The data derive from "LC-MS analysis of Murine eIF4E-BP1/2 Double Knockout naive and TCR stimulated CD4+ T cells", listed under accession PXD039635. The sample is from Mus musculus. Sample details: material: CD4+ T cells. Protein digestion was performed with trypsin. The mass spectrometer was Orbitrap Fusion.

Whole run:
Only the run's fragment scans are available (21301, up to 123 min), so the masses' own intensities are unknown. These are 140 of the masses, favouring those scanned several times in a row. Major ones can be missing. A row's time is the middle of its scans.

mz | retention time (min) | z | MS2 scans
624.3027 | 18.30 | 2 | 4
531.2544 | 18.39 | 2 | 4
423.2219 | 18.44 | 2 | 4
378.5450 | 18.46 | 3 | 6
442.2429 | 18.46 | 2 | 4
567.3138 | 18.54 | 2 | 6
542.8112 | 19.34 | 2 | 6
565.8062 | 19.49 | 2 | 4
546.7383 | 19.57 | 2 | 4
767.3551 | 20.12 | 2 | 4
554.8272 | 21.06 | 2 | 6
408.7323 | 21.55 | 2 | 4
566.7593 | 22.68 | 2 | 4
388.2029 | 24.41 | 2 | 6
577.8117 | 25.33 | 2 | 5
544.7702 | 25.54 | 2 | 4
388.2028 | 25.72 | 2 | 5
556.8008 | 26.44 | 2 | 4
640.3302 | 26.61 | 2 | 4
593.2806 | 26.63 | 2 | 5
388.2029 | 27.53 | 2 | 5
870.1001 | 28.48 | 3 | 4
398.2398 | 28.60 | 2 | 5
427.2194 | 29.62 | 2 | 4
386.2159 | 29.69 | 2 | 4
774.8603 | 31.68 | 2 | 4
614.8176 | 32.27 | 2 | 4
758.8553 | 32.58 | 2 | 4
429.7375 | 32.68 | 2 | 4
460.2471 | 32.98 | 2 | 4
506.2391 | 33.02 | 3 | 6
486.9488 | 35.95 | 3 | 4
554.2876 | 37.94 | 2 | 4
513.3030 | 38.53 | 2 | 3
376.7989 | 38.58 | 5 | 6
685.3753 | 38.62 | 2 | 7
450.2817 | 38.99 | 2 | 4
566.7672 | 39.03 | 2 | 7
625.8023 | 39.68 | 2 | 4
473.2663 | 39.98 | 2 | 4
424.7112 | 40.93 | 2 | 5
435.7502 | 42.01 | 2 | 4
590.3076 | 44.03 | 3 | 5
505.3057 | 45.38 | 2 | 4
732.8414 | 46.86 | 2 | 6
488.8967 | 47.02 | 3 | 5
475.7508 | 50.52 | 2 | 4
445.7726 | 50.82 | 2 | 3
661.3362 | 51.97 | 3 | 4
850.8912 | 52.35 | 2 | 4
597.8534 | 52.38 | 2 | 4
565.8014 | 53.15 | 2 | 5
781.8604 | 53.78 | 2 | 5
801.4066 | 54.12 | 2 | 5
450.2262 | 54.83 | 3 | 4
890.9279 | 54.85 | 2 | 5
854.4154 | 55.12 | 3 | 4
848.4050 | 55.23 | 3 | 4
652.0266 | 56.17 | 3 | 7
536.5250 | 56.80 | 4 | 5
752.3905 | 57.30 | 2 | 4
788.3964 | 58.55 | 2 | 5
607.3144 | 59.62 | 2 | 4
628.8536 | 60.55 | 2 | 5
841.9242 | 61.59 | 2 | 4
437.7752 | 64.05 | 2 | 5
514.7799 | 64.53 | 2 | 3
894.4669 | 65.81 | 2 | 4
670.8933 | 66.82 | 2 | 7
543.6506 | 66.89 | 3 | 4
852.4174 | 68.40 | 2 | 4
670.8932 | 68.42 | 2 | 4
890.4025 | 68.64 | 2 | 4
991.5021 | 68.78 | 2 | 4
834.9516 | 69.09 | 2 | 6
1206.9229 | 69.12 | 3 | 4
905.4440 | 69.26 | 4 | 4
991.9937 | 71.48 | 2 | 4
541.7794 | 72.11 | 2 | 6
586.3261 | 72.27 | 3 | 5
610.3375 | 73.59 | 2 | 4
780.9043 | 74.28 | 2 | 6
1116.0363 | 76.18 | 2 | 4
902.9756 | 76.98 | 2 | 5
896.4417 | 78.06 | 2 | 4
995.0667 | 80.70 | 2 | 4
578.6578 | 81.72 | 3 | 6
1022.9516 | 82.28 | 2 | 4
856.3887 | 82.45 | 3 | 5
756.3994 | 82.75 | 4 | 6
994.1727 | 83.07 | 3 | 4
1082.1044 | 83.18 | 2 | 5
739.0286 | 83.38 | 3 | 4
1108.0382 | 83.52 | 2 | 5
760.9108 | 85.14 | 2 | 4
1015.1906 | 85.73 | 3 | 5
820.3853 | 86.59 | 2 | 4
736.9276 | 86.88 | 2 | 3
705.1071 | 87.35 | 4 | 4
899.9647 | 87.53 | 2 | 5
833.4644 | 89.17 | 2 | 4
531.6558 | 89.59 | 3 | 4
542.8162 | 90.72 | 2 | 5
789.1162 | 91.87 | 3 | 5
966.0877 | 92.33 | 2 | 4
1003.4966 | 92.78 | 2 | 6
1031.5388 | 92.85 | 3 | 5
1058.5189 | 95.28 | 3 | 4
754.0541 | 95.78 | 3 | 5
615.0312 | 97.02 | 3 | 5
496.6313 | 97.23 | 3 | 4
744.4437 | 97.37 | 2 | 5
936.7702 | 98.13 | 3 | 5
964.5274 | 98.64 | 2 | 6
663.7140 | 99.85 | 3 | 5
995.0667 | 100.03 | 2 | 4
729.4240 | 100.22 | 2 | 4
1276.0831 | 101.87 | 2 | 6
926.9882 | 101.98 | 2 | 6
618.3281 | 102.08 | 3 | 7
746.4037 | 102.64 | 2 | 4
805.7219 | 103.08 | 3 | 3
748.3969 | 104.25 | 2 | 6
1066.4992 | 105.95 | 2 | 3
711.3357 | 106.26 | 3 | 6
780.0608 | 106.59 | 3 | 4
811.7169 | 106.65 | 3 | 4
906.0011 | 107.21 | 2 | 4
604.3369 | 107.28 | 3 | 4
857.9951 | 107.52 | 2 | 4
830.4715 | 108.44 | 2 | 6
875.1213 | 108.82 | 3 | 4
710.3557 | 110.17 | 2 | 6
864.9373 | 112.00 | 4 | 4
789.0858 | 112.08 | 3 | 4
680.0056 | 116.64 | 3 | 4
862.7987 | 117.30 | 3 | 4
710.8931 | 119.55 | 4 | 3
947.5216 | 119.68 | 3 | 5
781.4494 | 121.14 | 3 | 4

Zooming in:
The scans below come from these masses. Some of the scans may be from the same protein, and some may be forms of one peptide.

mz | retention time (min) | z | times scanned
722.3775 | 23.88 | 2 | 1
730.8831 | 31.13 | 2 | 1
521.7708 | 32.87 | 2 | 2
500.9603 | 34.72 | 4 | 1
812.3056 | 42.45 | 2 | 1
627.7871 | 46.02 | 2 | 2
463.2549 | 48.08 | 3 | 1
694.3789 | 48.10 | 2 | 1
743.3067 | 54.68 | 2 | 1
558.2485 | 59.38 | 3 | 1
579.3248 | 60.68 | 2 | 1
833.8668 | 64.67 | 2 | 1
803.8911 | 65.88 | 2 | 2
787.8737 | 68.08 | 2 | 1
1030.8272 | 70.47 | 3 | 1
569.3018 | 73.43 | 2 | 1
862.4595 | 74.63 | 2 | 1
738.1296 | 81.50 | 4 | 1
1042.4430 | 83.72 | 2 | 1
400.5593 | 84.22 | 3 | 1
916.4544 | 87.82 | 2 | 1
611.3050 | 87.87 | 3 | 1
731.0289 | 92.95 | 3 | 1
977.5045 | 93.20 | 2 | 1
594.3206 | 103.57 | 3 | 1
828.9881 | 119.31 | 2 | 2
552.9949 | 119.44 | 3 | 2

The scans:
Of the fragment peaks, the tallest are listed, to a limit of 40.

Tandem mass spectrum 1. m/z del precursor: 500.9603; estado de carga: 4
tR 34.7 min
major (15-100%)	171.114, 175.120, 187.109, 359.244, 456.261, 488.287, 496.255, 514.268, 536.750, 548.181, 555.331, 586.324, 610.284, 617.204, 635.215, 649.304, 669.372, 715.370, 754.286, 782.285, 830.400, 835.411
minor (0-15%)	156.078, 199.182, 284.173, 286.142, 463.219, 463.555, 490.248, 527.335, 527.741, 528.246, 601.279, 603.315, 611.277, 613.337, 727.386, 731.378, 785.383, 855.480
Best hit: C[Carboxymethyl]RDDSFFGETSHNYHK [90%]
Source protein: Matrin-3 (Matr3, Q8K310)
Ion assignments: 284.173 = y2, 785.383 = y6, 536.750 = y9++, 610.284 = y10++, 548.181 = b4, 635.215 = b5, 782.285 = b6, 527.741 = y9-H2O++, 601.279 = y10-H2O++, 617.204 = b5-H2O, 754.286 = a6, 528.246 = y9-H2O++ M+1
Further peaks fit a co-eluting peptide: GIDEGPDGLK (2+), giving 171.114 = b2, 286.142 = b3, 586.324 = y6, 715.370 = y7, 830.400 = y8

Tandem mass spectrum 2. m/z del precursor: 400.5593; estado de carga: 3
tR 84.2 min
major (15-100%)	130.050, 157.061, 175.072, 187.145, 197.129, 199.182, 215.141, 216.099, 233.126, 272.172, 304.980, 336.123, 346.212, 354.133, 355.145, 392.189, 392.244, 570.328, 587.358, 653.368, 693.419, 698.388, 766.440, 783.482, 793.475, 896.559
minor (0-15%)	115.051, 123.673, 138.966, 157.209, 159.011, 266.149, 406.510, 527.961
Best hit: LTSDDPLAVLR [60%]
Source protein: TELO2-interacting protein 1 homolog (Tti1, Q91V83), if the peptide is right
Ion assignments: 783.482 = y7, 392.244 = y7++, 215.141 = b2, 766.440 = y7-NH3, 197.129 = b2-H2O, 187.145 = a2

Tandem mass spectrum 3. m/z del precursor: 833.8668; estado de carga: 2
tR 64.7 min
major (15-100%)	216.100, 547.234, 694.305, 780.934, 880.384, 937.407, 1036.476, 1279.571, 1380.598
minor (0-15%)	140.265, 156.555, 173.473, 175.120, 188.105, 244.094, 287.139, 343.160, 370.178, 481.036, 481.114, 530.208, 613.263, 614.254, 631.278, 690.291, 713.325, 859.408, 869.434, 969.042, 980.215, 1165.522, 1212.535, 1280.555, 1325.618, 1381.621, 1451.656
Best hit: NTATNEVGWFPC[Carboxymethyl]NR [99%]
Source protein: Proto-oncogene vav (Vav1, P27870)
Ion assignments: 175.120 = y1, 547.234 = y4, 694.305 = y5, 880.384 = y6, 937.407 = y7, 1036.476 = y8, 1165.522 = y9, 1279.571 = y10, 1451.656 = y12, 216.100 = b2, 287.139 = b3, 631.278 = b6, 530.208 = y4-NH3, 370.178 = b4-H2O, 613.263 = b6-H2O, 614.254 = b6-NH3, 188.105 = a2, 244.094 = int(NE)

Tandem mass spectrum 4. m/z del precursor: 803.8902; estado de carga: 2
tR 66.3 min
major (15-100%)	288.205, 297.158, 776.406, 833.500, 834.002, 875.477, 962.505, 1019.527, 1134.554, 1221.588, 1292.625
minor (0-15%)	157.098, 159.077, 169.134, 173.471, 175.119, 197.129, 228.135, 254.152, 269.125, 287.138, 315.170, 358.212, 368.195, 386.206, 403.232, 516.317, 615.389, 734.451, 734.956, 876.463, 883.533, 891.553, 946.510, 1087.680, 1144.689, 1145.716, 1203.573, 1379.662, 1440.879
Best hit: VGASASDGSVC[Carboxymethyl]VLDLR [99%]
Source protein: F-box-like/WD repeat-containing protein TBL1XR1 (Tbl1xr1, Q8BHJ5) (or a close relative)
Ion assignments: 175.119 = y1, 288.205 = y2, 403.232 = y3, 516.317 = y4, 615.389 = y5, 776.406 = y6, 875.477 = y7, 962.505 = y8, 1019.527 = y9, 1134.554 = y10, 1221.588 = y11, 1292.625 = y12, 1379.662 = y13, 157.098 = b2, 228.135 = b3, 315.170 = b4, 386.206 = b5, 1203.573 = y11-H2O, 297.158 = b4-H2O, 368.195 = b5-H2O, 358.212 = a5, 159.077 = int(AS), 287.138 = int(GASA)

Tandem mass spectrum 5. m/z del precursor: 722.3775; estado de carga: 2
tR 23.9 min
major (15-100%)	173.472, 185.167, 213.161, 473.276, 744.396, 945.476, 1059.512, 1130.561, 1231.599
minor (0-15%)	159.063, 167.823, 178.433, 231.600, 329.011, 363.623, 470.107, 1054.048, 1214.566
Best hit: VLTANSNPSSPSAAK [90%]
Source protein: MRG/MORF4L-binding protein (Mrgbp, Q9DAT2)
Ion assignments: 473.276 = y5, 744.396 = y8, 945.476 = y10, 1059.512 = y11, 1130.561 = y12, 1231.599 = y13, 213.161 = b2, 1214.566 = y13-NH3, 185.167 = a2

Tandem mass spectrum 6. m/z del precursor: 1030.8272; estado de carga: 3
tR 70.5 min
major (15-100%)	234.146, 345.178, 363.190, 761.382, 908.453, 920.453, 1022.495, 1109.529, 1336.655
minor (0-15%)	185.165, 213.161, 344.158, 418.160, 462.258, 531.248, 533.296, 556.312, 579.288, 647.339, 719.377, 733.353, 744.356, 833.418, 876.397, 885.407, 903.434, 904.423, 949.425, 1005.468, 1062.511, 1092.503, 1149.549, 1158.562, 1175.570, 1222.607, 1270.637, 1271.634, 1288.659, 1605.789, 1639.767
Best hit: VITNQYNSPTGLYSSENISNFNNAVESK [99%]
Source protein: PDZ and LIM domain protein 1 (Pdlim1, O70400)
Ion assignments: 234.146 = y2, 363.190 = y3, 462.258 = y4, 533.296 = y5, 647.339 = y6, 761.382 = y7, 908.453 = y8, 1022.495 = y9, 1109.529 = y10, 1222.607 = y11, 1336.655 = y12, 733.353 = y13++, 1639.767 = y15, 213.161 = b2, 556.312 = b5, 719.377 = b6, 833.418 = b7, 920.453 = b8, 1175.570 = b11, 1288.659 = b12, 345.178 = y3-H2O, 744.356 = y7-NH3, 1005.468 = y9-NH3, 1092.503 = y10-NH3, 903.434 = b8-NH3, 1270.637 = b12-H2O, 1271.634 = b12-NH3, 185.165 = a2, 344.158 = int(TNQ), 418.160 = int(SSEN)

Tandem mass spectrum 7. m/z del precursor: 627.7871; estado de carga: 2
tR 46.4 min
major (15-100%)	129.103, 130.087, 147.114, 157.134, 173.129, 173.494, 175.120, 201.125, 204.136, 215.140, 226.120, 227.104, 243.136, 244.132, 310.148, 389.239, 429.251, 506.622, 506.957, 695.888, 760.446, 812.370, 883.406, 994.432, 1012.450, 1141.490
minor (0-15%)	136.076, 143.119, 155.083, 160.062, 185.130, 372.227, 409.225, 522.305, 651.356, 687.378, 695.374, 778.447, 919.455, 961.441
Best hit: IEEAC[Carboxymethyl]EIYAR [99%]
Source protein: Alpha-soluble NSF attachment protein (Napa, Q9DB05)
Ion assignments: 175.120 = y1, 409.225 = y3, 522.305 = y4, 651.356 = y5, 812.370 = y6, 883.406 = y7, 1012.450 = y8, 1141.490 = y9, 243.136 = b2, 994.432 = y8-H2O, 215.140 = a2, 136.076 = imm. Y

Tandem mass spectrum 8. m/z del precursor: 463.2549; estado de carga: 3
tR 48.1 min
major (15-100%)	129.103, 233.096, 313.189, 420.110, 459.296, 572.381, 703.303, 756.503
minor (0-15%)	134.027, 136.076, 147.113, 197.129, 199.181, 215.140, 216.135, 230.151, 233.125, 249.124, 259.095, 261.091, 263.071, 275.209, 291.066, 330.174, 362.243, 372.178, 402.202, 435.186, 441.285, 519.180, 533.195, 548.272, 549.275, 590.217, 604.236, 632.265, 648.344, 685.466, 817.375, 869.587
Best hit: VC[Carboxymethyl]EEIAIIPSKK [99%]
Source protein: Small ribosomal subunit protein eS17 (Rps17, P63276)
Ion assignments: 147.113 = y1, 275.209 = y2, 362.243 = y3, 459.296 = y4, 230.151 = y4++, 572.381 = y5, 685.466 = y6, 756.503 = y7, 869.587 = y8, 261.091 = b2, 519.180 = b4, 632.265 = b5, 703.303 = b6, 129.103 = y1-H2O, 441.285 = y4-H2O, 233.096 = a2, 216.135 = int(SK), 259.095 = int(EE), 263.071 = int(C[Carboxymethyl]E-CO), 291.066 = int(C[Carboxymethyl]E), 313.189 = int(PSK), 372.178 = int(EEI), 420.110 = int(C[Carboxymethyl]EE), 533.195 = int(C[Carboxymethyl]EEI)

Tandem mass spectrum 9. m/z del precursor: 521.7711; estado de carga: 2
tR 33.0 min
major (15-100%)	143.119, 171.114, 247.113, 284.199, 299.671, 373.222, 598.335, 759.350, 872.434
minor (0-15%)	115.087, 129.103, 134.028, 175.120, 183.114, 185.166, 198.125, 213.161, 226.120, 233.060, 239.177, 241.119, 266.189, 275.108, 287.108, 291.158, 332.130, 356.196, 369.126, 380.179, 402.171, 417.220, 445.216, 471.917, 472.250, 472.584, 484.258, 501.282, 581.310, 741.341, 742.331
Best hit: AVLC[Carboxymethyl]PQPTR [99%]
Source protein: Ras-related C3 botulinum toxin substrate 2 (Rac2, Q05144)
Ion assignments: 175.120 = y1, 373.222 = y3, 501.282 = y4, 598.335 = y5, 299.671 = y5++, 759.350 = y6, 380.179 = y6++, 872.434 = y7, 171.114 = b2, 284.199 = b3, 445.216 = b4, 356.196 = y3-NH3, 484.258 = y4-NH3, 581.310 = y5-NH3, 291.158 = y5-NH3++, 741.341 = y6-H2O, 742.331 = y6-NH3, 266.189 = b3-H2O, 143.119 = a2, 417.220 = a4, 185.166 = int(VL-CO), 198.125 = int(PQ-CO), 213.161 = int(VL), 226.120 = int(PQ), 247.113 = int(LC[Carboxymethyl]-CO), 275.108 = int(LC[Carboxymethyl])

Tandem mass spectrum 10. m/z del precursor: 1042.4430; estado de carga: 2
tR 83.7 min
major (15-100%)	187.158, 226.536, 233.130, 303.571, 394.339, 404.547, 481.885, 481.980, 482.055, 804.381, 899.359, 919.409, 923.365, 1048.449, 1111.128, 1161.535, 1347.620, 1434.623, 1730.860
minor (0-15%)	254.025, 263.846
Best hit: IC[Carboxymethyl]DPYSWLEDPDSEQTK [90%]
Source protein: Prolyl endopeptidase (Prep, Q9QUR6)
Ion assignments: 804.381 = y7, 919.409 = y8, 1048.449 = y9, 1161.535 = y10, 1347.620 = y11, 923.365 = b7

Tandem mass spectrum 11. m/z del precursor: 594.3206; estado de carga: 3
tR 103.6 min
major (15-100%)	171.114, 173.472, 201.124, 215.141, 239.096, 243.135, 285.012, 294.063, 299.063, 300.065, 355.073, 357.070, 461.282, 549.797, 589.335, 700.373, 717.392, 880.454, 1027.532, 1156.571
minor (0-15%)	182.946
Best hit: GLLELVEFYQQNSLK [90%]
Source protein: Proto-oncogene vav (Vav1, P27870)
Ion assignments: 461.282 = y4, 589.335 = y5, 717.392 = y6, 880.454 = y7, 1027.532 = y8, 1156.571 = y9, 171.114 = b2, 700.373 = y6-NH3

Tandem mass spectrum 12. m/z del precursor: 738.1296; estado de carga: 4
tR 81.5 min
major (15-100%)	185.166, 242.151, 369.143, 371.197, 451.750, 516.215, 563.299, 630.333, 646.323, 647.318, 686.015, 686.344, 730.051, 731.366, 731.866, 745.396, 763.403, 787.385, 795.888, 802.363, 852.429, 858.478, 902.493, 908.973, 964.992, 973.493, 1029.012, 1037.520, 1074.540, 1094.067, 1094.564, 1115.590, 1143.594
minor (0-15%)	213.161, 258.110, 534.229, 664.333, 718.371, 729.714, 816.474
Best hit: QSTSFLVLQEILESDGKGDPNKPSGFR [90%]
Source protein: PDZ and LIM domain protein 1 (Pdlim1, O70400)
Ion assignments: 563.299 = y5, 902.493 = y8, 451.750 = y8++, 1074.540 = y10, 630.333 = y12++, 731.366 = y14++, 795.888 = y15++, 852.429 = y16++, 908.973 = y17++, 973.493 = y18++, 1037.520 = y19++, 1094.067 = y20++, 729.714 = y20+++, 1143.594 = y21++, 664.333 = b6, 763.403 = b7, 1029.012 = y19-NH3++, 534.229 = b5-NH3, 646.323 = b6-H2O, 745.396 = b7-H2O, 858.478 = b8-H2O, 1115.590 = b10-H2O, 185.166 = int(LV-CO), 213.161 = int(LV), 242.151 = int(LQ), 258.110 = int(QE), 371.197 = int(LQE), 730.051 = y20+++ M+1, 731.866 = y14++ M+1, 1094.564 = y20++ M+1

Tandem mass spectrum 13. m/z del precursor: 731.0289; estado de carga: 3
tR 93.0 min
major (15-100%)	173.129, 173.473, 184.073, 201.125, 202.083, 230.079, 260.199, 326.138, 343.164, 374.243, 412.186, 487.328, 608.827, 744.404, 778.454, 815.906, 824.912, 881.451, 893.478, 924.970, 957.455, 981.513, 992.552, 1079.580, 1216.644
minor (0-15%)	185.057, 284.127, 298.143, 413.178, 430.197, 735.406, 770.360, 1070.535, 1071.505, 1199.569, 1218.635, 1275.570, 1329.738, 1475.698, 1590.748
Best hit: NDLSIC[Carboxymethyl]GTLHSVDQYLNIK [99%]
Source protein: U6 snRNA-associated Sm-like protein LSm2 (Lsm2, O35900)
Ion assignments: 260.199 = y2, 374.243 = y3, 487.328 = y4, 778.454 = y6, 893.478 = y7, 992.552 = y8, 1079.580 = y9, 1216.644 = y10, 608.827 = y10++, 1329.738 = y11, 744.404 = y13++, 824.912 = y14++, 881.451 = y15++, 924.970 = y16++, 981.513 = y17++, 230.079 = b2, 343.164 = b3, 430.197 = b4, 735.406 = y13-H2O++, 815.906 = y14-H2O++, 326.138 = b3-NH3, 412.186 = b4-H2O, 957.455 = b17-H2O++, 202.083 = a2, 173.129 = int(LS-CO), 201.125 = int(LS)

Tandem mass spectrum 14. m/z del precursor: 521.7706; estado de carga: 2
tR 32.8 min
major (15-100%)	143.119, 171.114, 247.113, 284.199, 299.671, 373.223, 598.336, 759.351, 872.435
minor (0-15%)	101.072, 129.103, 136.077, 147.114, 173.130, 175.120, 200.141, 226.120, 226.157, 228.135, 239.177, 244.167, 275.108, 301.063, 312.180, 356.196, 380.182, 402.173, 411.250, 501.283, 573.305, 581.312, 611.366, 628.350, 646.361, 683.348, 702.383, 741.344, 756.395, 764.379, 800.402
The same precursor as scan 9 and at about the same time. Recurring here: scan 9's y1, y3, y4, y5, y5++, y6, y6++ and y7.
Best hit: AVLC[Carboxymethyl]PQPTR [99%]
Source protein: Ras-related C3 botulinum toxin substrate 2 (Rac2, Q05144)
Ion assignments: 175.120 = y1, 373.223 = y3, 501.283 = y4, 598.336 = y5, 299.671 = y5++, 759.351 = y6, 380.182 = y6++, 872.435 = y7, 171.114 = b2, 284.199 = b3, 356.196 = y3-NH3, 581.312 = y5-NH3, 741.344 = y6-H2O, 143.119 = a2, 226.120 = int(PQ), 247.113 = int(LC[Carboxymethyl]-CO), 275.108 = int(LC[Carboxymethyl]), 101.072 = imm. Q

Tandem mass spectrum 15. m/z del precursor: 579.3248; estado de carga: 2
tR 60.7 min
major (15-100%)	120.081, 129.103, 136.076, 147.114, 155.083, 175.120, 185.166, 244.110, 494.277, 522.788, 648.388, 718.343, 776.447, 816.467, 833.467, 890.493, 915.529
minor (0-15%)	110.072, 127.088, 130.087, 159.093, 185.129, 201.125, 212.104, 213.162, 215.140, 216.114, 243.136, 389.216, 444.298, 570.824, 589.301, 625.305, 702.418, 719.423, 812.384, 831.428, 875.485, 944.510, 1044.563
Best hit: LGPGGGAGFGVLR [99%]
Source protein: PHD finger protein 23 (Phf23, Q8BSN5)
Ion assignments: 175.120 = y1, 444.298 = y4, 648.388 = y6, 719.423 = y7, 776.447 = y8, 833.467 = y9, 890.493 = y10, 494.277 = y11++, 1044.563 = y12, 522.788 = y12++, 570.824 = parent-NH3++, 127.088 = int(GP-CO), 155.083 = int(GP), 185.166 = int(VL-CO), 212.104 = int(GPG), 213.162 = int(VL), 120.081 = imm. F
Further peaks fit a co-eluting peptide: GWVNTLVGGQK (2+), giving 147.114 = y1, 244.110 = b2, 389.216 = y4, 702.418 = y7, 816.467 = y8, 915.529 = y9

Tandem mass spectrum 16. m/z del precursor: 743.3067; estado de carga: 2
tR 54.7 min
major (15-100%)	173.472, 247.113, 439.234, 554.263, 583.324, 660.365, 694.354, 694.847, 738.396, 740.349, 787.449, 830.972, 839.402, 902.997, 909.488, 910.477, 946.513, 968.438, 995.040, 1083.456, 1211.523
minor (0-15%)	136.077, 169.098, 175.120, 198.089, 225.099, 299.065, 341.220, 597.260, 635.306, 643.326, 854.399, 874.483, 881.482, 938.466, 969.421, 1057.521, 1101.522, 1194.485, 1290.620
Best hit: C[Carboxymethyl]LQDNNWDYTR [99%]
Source protein: Nuclear RNA export factor 1 (Nxf1, Q99JX7)
Ion assignments: 175.120 = y1, 439.234 = y3, 554.263 = y4, 740.349 = y5, 854.399 = y6, 968.438 = y7, 1083.456 = y8, 1211.523 = y9, 1194.485 = y9-NH3, 597.260 = y9-H2O++, 247.113 = a2, 136.077 = imm. Y

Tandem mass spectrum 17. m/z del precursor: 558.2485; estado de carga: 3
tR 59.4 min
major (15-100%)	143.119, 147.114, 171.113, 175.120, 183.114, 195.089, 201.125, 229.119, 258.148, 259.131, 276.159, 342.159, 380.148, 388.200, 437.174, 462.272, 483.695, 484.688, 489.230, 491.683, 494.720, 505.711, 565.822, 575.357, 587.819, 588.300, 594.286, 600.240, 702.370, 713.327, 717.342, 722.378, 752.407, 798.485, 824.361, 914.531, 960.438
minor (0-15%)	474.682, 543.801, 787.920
Best hit: GHFFVEDQIYC[Carboxymethyl]EK [99%]
Source protein: PDZ and LIM domain protein 1 (Pdlim1, O70400)
Ion assignments: 147.114 = y1, 276.159 = y2, 437.174 = y3, 600.240 = y4, 713.327 = y5, 195.089 = b2, 342.159 = b3, 489.230 = b4, 588.300 = b5, 717.342 = b6, 960.438 = b8, 258.148 = y2-H2O, 259.131 = y2-NH3, 824.361 = y6-NH3, 201.125 = int(VE-CO), 229.119 = int(VE)

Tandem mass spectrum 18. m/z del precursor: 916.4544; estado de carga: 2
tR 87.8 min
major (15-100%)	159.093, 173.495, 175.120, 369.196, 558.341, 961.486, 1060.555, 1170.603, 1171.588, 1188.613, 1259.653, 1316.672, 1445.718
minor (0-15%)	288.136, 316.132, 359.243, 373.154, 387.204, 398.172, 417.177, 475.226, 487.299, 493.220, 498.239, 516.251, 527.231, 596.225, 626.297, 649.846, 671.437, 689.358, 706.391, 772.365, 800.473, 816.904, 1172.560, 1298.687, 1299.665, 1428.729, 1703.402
Best hit: VTWEGAQVC[Carboxymethyl]ELAQALR [99%]
Source protein: Proto-oncogene vav (Vav1, P27870)
Ion assignments: 175.120 = y1, 359.243 = y3, 487.299 = y4, 558.341 = y5, 800.473 = y7, 961.486 = y8, 1060.555 = y9, 1188.613 = y10, 1259.653 = y11, 1316.672 = y12, 1445.718 = y13, 387.204 = b3, 516.251 = b4, 772.365 = b7, 1170.603 = y10-H2O, 1171.588 = y10-NH3, 369.196 = b3-H2O, 498.239 = b4-H2O, 626.297 = b6-H2O, 288.136 = int(TW), 316.132 = int(WE), 373.154 = int(WEG), 159.093 = imm. W

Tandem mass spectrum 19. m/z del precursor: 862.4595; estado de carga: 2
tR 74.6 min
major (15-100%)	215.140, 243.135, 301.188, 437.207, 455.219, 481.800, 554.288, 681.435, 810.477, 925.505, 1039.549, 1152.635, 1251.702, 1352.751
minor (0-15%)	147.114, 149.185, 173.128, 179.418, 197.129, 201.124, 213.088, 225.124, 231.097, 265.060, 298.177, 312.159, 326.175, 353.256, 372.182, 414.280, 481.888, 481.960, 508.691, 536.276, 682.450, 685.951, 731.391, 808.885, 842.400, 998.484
Best hit: ELETVLNDEPGLLGPK [99%]
Source protein: Nck-associated protein 1-like (Nckap1l, Q8K1X4)
Ion assignments: 147.114 = y1, 301.188 = y3, 681.435 = y7, 810.477 = y8, 925.505 = y9, 1039.549 = y10, 1152.635 = y11, 1251.702 = y12, 1352.751 = y13, 243.135 = b2, 372.182 = b3, 225.124 = b2-H2O, 455.219 = b4-H2O, 554.288 = b5-H2O, 215.140 = a2, 173.128 = int(TV-CO), 201.124 = int(TV), 213.088 = int(ET-H2O), 231.097 = int(ET)

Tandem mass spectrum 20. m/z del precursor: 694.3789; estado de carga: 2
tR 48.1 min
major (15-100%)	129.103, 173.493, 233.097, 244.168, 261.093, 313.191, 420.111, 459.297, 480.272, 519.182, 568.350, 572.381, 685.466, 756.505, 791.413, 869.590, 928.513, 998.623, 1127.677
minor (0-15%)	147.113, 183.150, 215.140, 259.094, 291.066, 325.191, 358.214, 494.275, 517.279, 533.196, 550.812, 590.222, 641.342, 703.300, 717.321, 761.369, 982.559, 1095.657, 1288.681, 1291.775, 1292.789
The same neutral mass as scan 8, in a different charge state and at about the same time. The peaks in common include scan 8's b4, b6, y1, y4, y5, y6, y7 and y8.
Best hit: VC[Carboxymethyl]EEIAIIPSKK [99%]
Source protein: Small ribosomal subunit protein eS17 (Rps17, P63276)
Ion assignments: 147.113 = y1, 459.297 = y4, 572.381 = y5, 685.466 = y6, 756.505 = y7, 869.590 = y8, 998.623 = y9, 1127.677 = y10, 1288.681 = y11, 261.093 = b2, 519.182 = b4, 703.300 = b6, 129.103 = y1-H2O, 233.097 = a2, 259.094 = int(EE), 291.066 = int(C[Carboxymethyl]E), 313.191 = int(PSK), 420.111 = int(C[Carboxymethyl]EE), 533.196 = int(C[Carboxymethyl]EEI)

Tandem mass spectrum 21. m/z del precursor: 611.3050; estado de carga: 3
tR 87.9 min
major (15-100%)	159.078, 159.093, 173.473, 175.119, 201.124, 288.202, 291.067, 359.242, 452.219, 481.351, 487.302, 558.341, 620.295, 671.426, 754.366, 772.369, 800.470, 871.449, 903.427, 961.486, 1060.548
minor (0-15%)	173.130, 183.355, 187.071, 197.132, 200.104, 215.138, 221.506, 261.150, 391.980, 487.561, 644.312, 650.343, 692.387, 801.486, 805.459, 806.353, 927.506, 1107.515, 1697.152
The same neutral mass as scan 18, in a different charge state and at about the same time. Recurring here: scan 18's b7, y1, y3, y4, y5, y7, y8 and y9.
Best hit: VTWEGAQVC[Carboxymethyl]ELAQALR [99%]
Source protein: Proto-oncogene vav (Vav1, P27870)
Ion assignments: 175.119 = y1, 288.202 = y2, 359.242 = y3, 487.302 = y4, 558.341 = y5, 671.426 = y6, 800.470 = y7, 961.486 = y8, 1060.548 = y9, 201.124 = b2, 644.312 = b6, 772.369 = b7, 754.366 = b7-H2O, 173.130 = a2, 159.078 = int(EG-CO), 187.071 = int(EG), 200.104 = int(AQ), 291.067 = int(C[Carboxymethyl]E), 159.093 = imm. W

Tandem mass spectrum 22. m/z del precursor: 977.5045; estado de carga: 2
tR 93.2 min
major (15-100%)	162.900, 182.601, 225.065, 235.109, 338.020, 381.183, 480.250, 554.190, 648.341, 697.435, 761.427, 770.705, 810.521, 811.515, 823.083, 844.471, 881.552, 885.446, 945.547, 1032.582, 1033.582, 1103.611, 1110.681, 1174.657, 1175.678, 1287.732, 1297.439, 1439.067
Best hit: YAIC[Carboxymethyl]SALAASALPALVM[Oxidation]SK [99%]
Source protein: Large ribosomal subunit protein uL4 (Rpl4, Q9D8E6)
Ion assignments: 381.183 = y3, 480.250 = y4, 761.427 = y7, 945.547 = y9, 1032.582 = y10, 1103.611 = y11, 1174.657 = y12, 1287.732 = y13, 235.109 = b2, 881.552 = y9-CH4SO, 1033.582 = y10 M+1

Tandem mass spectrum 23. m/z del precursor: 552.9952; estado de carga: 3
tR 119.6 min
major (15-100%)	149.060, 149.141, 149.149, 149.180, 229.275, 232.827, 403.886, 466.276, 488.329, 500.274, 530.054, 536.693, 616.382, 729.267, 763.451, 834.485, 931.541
Best hit: IALSDLIPAFQSLLR [90%]
Source protein: Serine/threonine-protein phosphatase 2A 65 kDa regulatory subunit A beta isoform (Ppp2r1b, Q7TNP2)
Ion assignments: 616.382 = y5, 763.451 = y6, 834.485 = y7, 931.541 = y8, 466.276 = y8++, 500.274 = b5

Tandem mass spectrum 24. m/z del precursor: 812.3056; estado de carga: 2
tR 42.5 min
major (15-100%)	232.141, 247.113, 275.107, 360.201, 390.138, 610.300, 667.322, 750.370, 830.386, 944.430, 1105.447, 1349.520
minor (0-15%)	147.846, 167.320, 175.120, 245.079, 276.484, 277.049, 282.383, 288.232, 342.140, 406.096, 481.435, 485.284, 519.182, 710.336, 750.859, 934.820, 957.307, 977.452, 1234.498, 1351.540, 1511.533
Best hit: IC[Carboxymethyl]DEC[Carboxymethyl]NYGSYQGR [99%]
Source protein: PHD finger-like domain-containing protein 5A (Phf5a, P83870)
Ion assignments: 175.120 = y1, 232.141 = y2, 360.201 = y3, 610.300 = y5, 667.322 = y6, 830.386 = y7, 944.430 = y8, 1105.447 = y9, 1234.498 = y10, 1349.520 = y11, 275.107 = b2, 390.138 = b3, 519.182 = b4, 957.307 = b7, 247.113 = a2, 245.079 = int(DE), 277.049 = int(C[Carboxymethyl]D), 406.096 = int(C[Carboxymethyl]DE)

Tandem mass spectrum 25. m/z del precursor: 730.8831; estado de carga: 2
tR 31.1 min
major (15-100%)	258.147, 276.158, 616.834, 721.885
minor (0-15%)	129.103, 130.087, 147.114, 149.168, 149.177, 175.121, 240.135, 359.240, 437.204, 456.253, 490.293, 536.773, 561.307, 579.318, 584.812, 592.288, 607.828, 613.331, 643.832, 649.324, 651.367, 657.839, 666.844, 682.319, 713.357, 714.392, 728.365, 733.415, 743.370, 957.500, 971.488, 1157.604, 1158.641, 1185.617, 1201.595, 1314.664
Best hit: LDLRDDKDTIEK [99%]
Source protein: Ras-related C3 botulinum toxin substrate 2 (Rac2, Q05144) (or a close relative)
Ion assignments: 147.114 = y1, 276.158 = y2, 490.293 = y4, 733.415 = y6, 616.834 = y10++, 613.331 = b5, 728.365 = b6, 971.488 = b8, 536.773 = b9++, 1185.617 = b10, 1314.664 = b11, 657.839 = b11++, 129.103 = y1-H2O, 130.087 = y1-NH3, 258.147 = y2-H2O, 607.828 = y10-H2O++, 649.324 = b11-NH3++, 721.885 = parent-H2O++

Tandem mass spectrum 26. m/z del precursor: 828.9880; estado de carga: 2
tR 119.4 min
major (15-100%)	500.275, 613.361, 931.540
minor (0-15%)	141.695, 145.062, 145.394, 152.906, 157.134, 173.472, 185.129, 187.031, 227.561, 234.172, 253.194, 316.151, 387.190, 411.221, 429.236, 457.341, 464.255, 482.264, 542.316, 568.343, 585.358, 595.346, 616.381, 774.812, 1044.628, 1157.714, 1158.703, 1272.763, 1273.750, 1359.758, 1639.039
The same neutral mass as scan 23, at another charge and at about the same time. Shared peaks include that scan's b5, y5 and y8.
Best hit: IALSDLIPAFQSLLR [90%]
Source protein: Serine/threonine-protein phosphatase 2A 65 kDa regulatory subunit A beta isoform (Ppp2r1b, Q7TNP2)
Ion assignments: 616.381 = y5, 931.540 = y8, 1044.628 = y9, 1157.714 = y10, 1359.758 = y12, 185.129 = b2, 500.275 = b5, 613.361 = b6, 482.264 = b5-H2O, 595.346 = b6-H2O, 157.134 = a2, 316.151 = int(LSD), 387.190 = int(ALSD), 429.236 = int(LSDL)

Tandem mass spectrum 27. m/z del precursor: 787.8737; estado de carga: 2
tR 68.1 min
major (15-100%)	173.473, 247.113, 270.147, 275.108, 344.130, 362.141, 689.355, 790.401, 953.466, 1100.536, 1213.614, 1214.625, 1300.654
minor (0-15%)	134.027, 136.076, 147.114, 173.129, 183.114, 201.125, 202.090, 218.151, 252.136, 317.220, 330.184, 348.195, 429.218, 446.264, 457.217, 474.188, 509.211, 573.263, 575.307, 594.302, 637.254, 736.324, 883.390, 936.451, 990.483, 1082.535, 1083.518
Best hit: LC[Carboxymethyl]SLFYTNEEVAK [99%]
Source protein: Matrin-3 (Matr3, Q8K310)
Ion assignments: 147.114 = y1, 218.151 = y2, 317.220 = y3, 446.264 = y4, 575.307 = y5, 689.355 = y6, 790.401 = y7, 953.466 = y8, 1100.536 = y9, 1213.614 = y10, 1300.654 = y11, 275.108 = b2, 362.141 = b3, 201.125 = y2-NH3, 1082.535 = y9-H2O, 1083.518 = y9-NH3, 344.130 = b3-H2O, 457.217 = b4-H2O, 247.113 = a2, 330.184 = int(SLF-H2O), 348.195 = int(SLF), 474.188 = int(TNEE), 509.211 = int(C[Carboxymethyl]SLF), 136.076 = imm. Y, 1214.625 = y10 M+1

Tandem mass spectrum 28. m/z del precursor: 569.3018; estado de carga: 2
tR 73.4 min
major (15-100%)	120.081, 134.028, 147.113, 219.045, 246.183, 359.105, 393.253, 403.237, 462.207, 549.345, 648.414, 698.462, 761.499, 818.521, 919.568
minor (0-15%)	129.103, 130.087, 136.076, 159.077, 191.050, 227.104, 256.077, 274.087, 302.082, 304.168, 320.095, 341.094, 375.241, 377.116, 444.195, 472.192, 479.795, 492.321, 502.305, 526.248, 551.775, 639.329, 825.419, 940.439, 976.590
Best hit: C[Carboxymethyl]GTGIVGVFVK [99%]
Source protein: PDZ and LIM domain protein 1 (Pdlim1, O70400)
Ion assignments: 147.113 = y1, 246.183 = y2, 393.253 = y3, 492.321 = y4, 549.345 = y5, 648.414 = y6, 761.499 = y7, 818.521 = y8, 919.568 = y9, 976.590 = y10, 219.045 = b2, 320.095 = b3, 377.116 = b4, 129.103 = y1-H2O, 130.087 = y1-NH3, 375.241 = y3-H2O, 479.795 = y10-H2O++, 302.082 = b3-H2O, 359.105 = b4-H2O, 472.192 = b5-H2O, 134.028 = a1, 191.050 = a2, 159.077 = int(GT), 304.168 = int(GVF), 403.237 = int(VGVF), 120.081 = imm. F

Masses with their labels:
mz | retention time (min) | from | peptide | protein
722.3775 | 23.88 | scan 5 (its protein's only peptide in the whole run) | VLTANSNPSSPSAAK | Mrgbp (rests on one peptide)
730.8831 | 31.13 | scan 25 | LDLRDDKDTIEK | Rac2 (or a close relative)
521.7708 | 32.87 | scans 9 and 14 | AVLC[Carboxymethyl]PQPTR | Rac2
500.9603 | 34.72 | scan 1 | C[Carboxymethyl]RDDSFFGETSHNYHK | Matr3
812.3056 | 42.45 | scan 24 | IC[Carboxymethyl]DEC[Carboxymethyl]NYGSYQGR | Phf5a
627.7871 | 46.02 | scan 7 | IEEAC[Carboxymethyl]EIYAR | Napa
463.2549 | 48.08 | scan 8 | VC[Carboxymethyl]EEIAIIPSKK | Rps17
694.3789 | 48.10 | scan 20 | VC[Carboxymethyl]EEIAIIPSKK | Rps17
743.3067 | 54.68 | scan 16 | C[Carboxymethyl]LQDNNWDYTR | Nxf1
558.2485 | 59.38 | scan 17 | GHFFVEDQIYC[Carboxymethyl]EK | Pdlim1
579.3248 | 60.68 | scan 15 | LGPGGGAGFGVLR | Phf23
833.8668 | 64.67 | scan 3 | NTATNEVGWFPC[Carboxymethyl]NR | Vav1
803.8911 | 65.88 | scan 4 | VGASASDGSVC[Carboxymethyl]VLDLR | Tbl1xr1 (or a close relative)
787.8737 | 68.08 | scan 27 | LC[Carboxymethyl]SLFYTNEEVAK | Matr3
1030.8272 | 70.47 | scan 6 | VITNQYNSPTGLYSSENISNFNNAVESK | Pdlim1
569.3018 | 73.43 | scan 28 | C[Carboxymethyl]GTGIVGVFVK | Pdlim1
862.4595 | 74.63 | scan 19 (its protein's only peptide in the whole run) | ELETVLNDEPGLLGPK | Nckap1l (rests on one peptide)
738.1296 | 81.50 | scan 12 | QSTSFLVLQEILESDGKGDPNKPSGFR | Pdlim1
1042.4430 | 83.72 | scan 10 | IC[Carboxymethyl]DPYSWLEDPDSEQTK | Prep
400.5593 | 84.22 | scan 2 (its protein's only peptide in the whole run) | LTSDDPLAVLR (uncertain) | Tti1, if the peptide is right (rests on one peptide)
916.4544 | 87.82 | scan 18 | VTWEGAQVC[Carboxymethyl]ELAQALR | Vav1
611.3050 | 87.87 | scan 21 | VTWEGAQVC[Carboxymethyl]ELAQALR | Vav1
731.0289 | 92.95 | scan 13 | NDLSIC[Carboxymethyl]GTLHSVDQYLNIK | Lsm2
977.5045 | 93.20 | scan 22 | YAIC[Carboxymethyl]SALAASALPALVM[Oxidation]SK | Rpl4
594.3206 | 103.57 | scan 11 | GLLELVEFYQQNSLK | Vav1
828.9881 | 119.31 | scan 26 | IALSDLIPAFQSLLR | Ppp2r1b
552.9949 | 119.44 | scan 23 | IALSDLIPAFQSLLR | Ppp2r1b

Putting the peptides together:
- Scans 1 and 27: 2 peptides of Matrin-3 (Matr3, Q8K310). These scans cover residues 230-245 and 804-816 of its 846 residues.
- Scans 3, 11, 18 and 21: 3 peptides of Proto-oncogene vav (Vav1, P27870). These scans cover residues 23-38, 641-654 and 737-751 of its 845 residues.
- Scans 6, 12, 17 and 28: 4 peptides of PDZ and LIM domain protein 1 (Pdlim1, O70400). These scans cover residues 137-164, 210-236, 261-271 and 295-307 of its 327 residues.
- Scans 9, 14 and 25: 2 peptides of Ras-related C3 botulinum toxin substrate 2 (Rac2, Q05144). These scans cover residues 117-128 and 175-183 of its 192 residues. 1 of the peptides could also come from a close relative.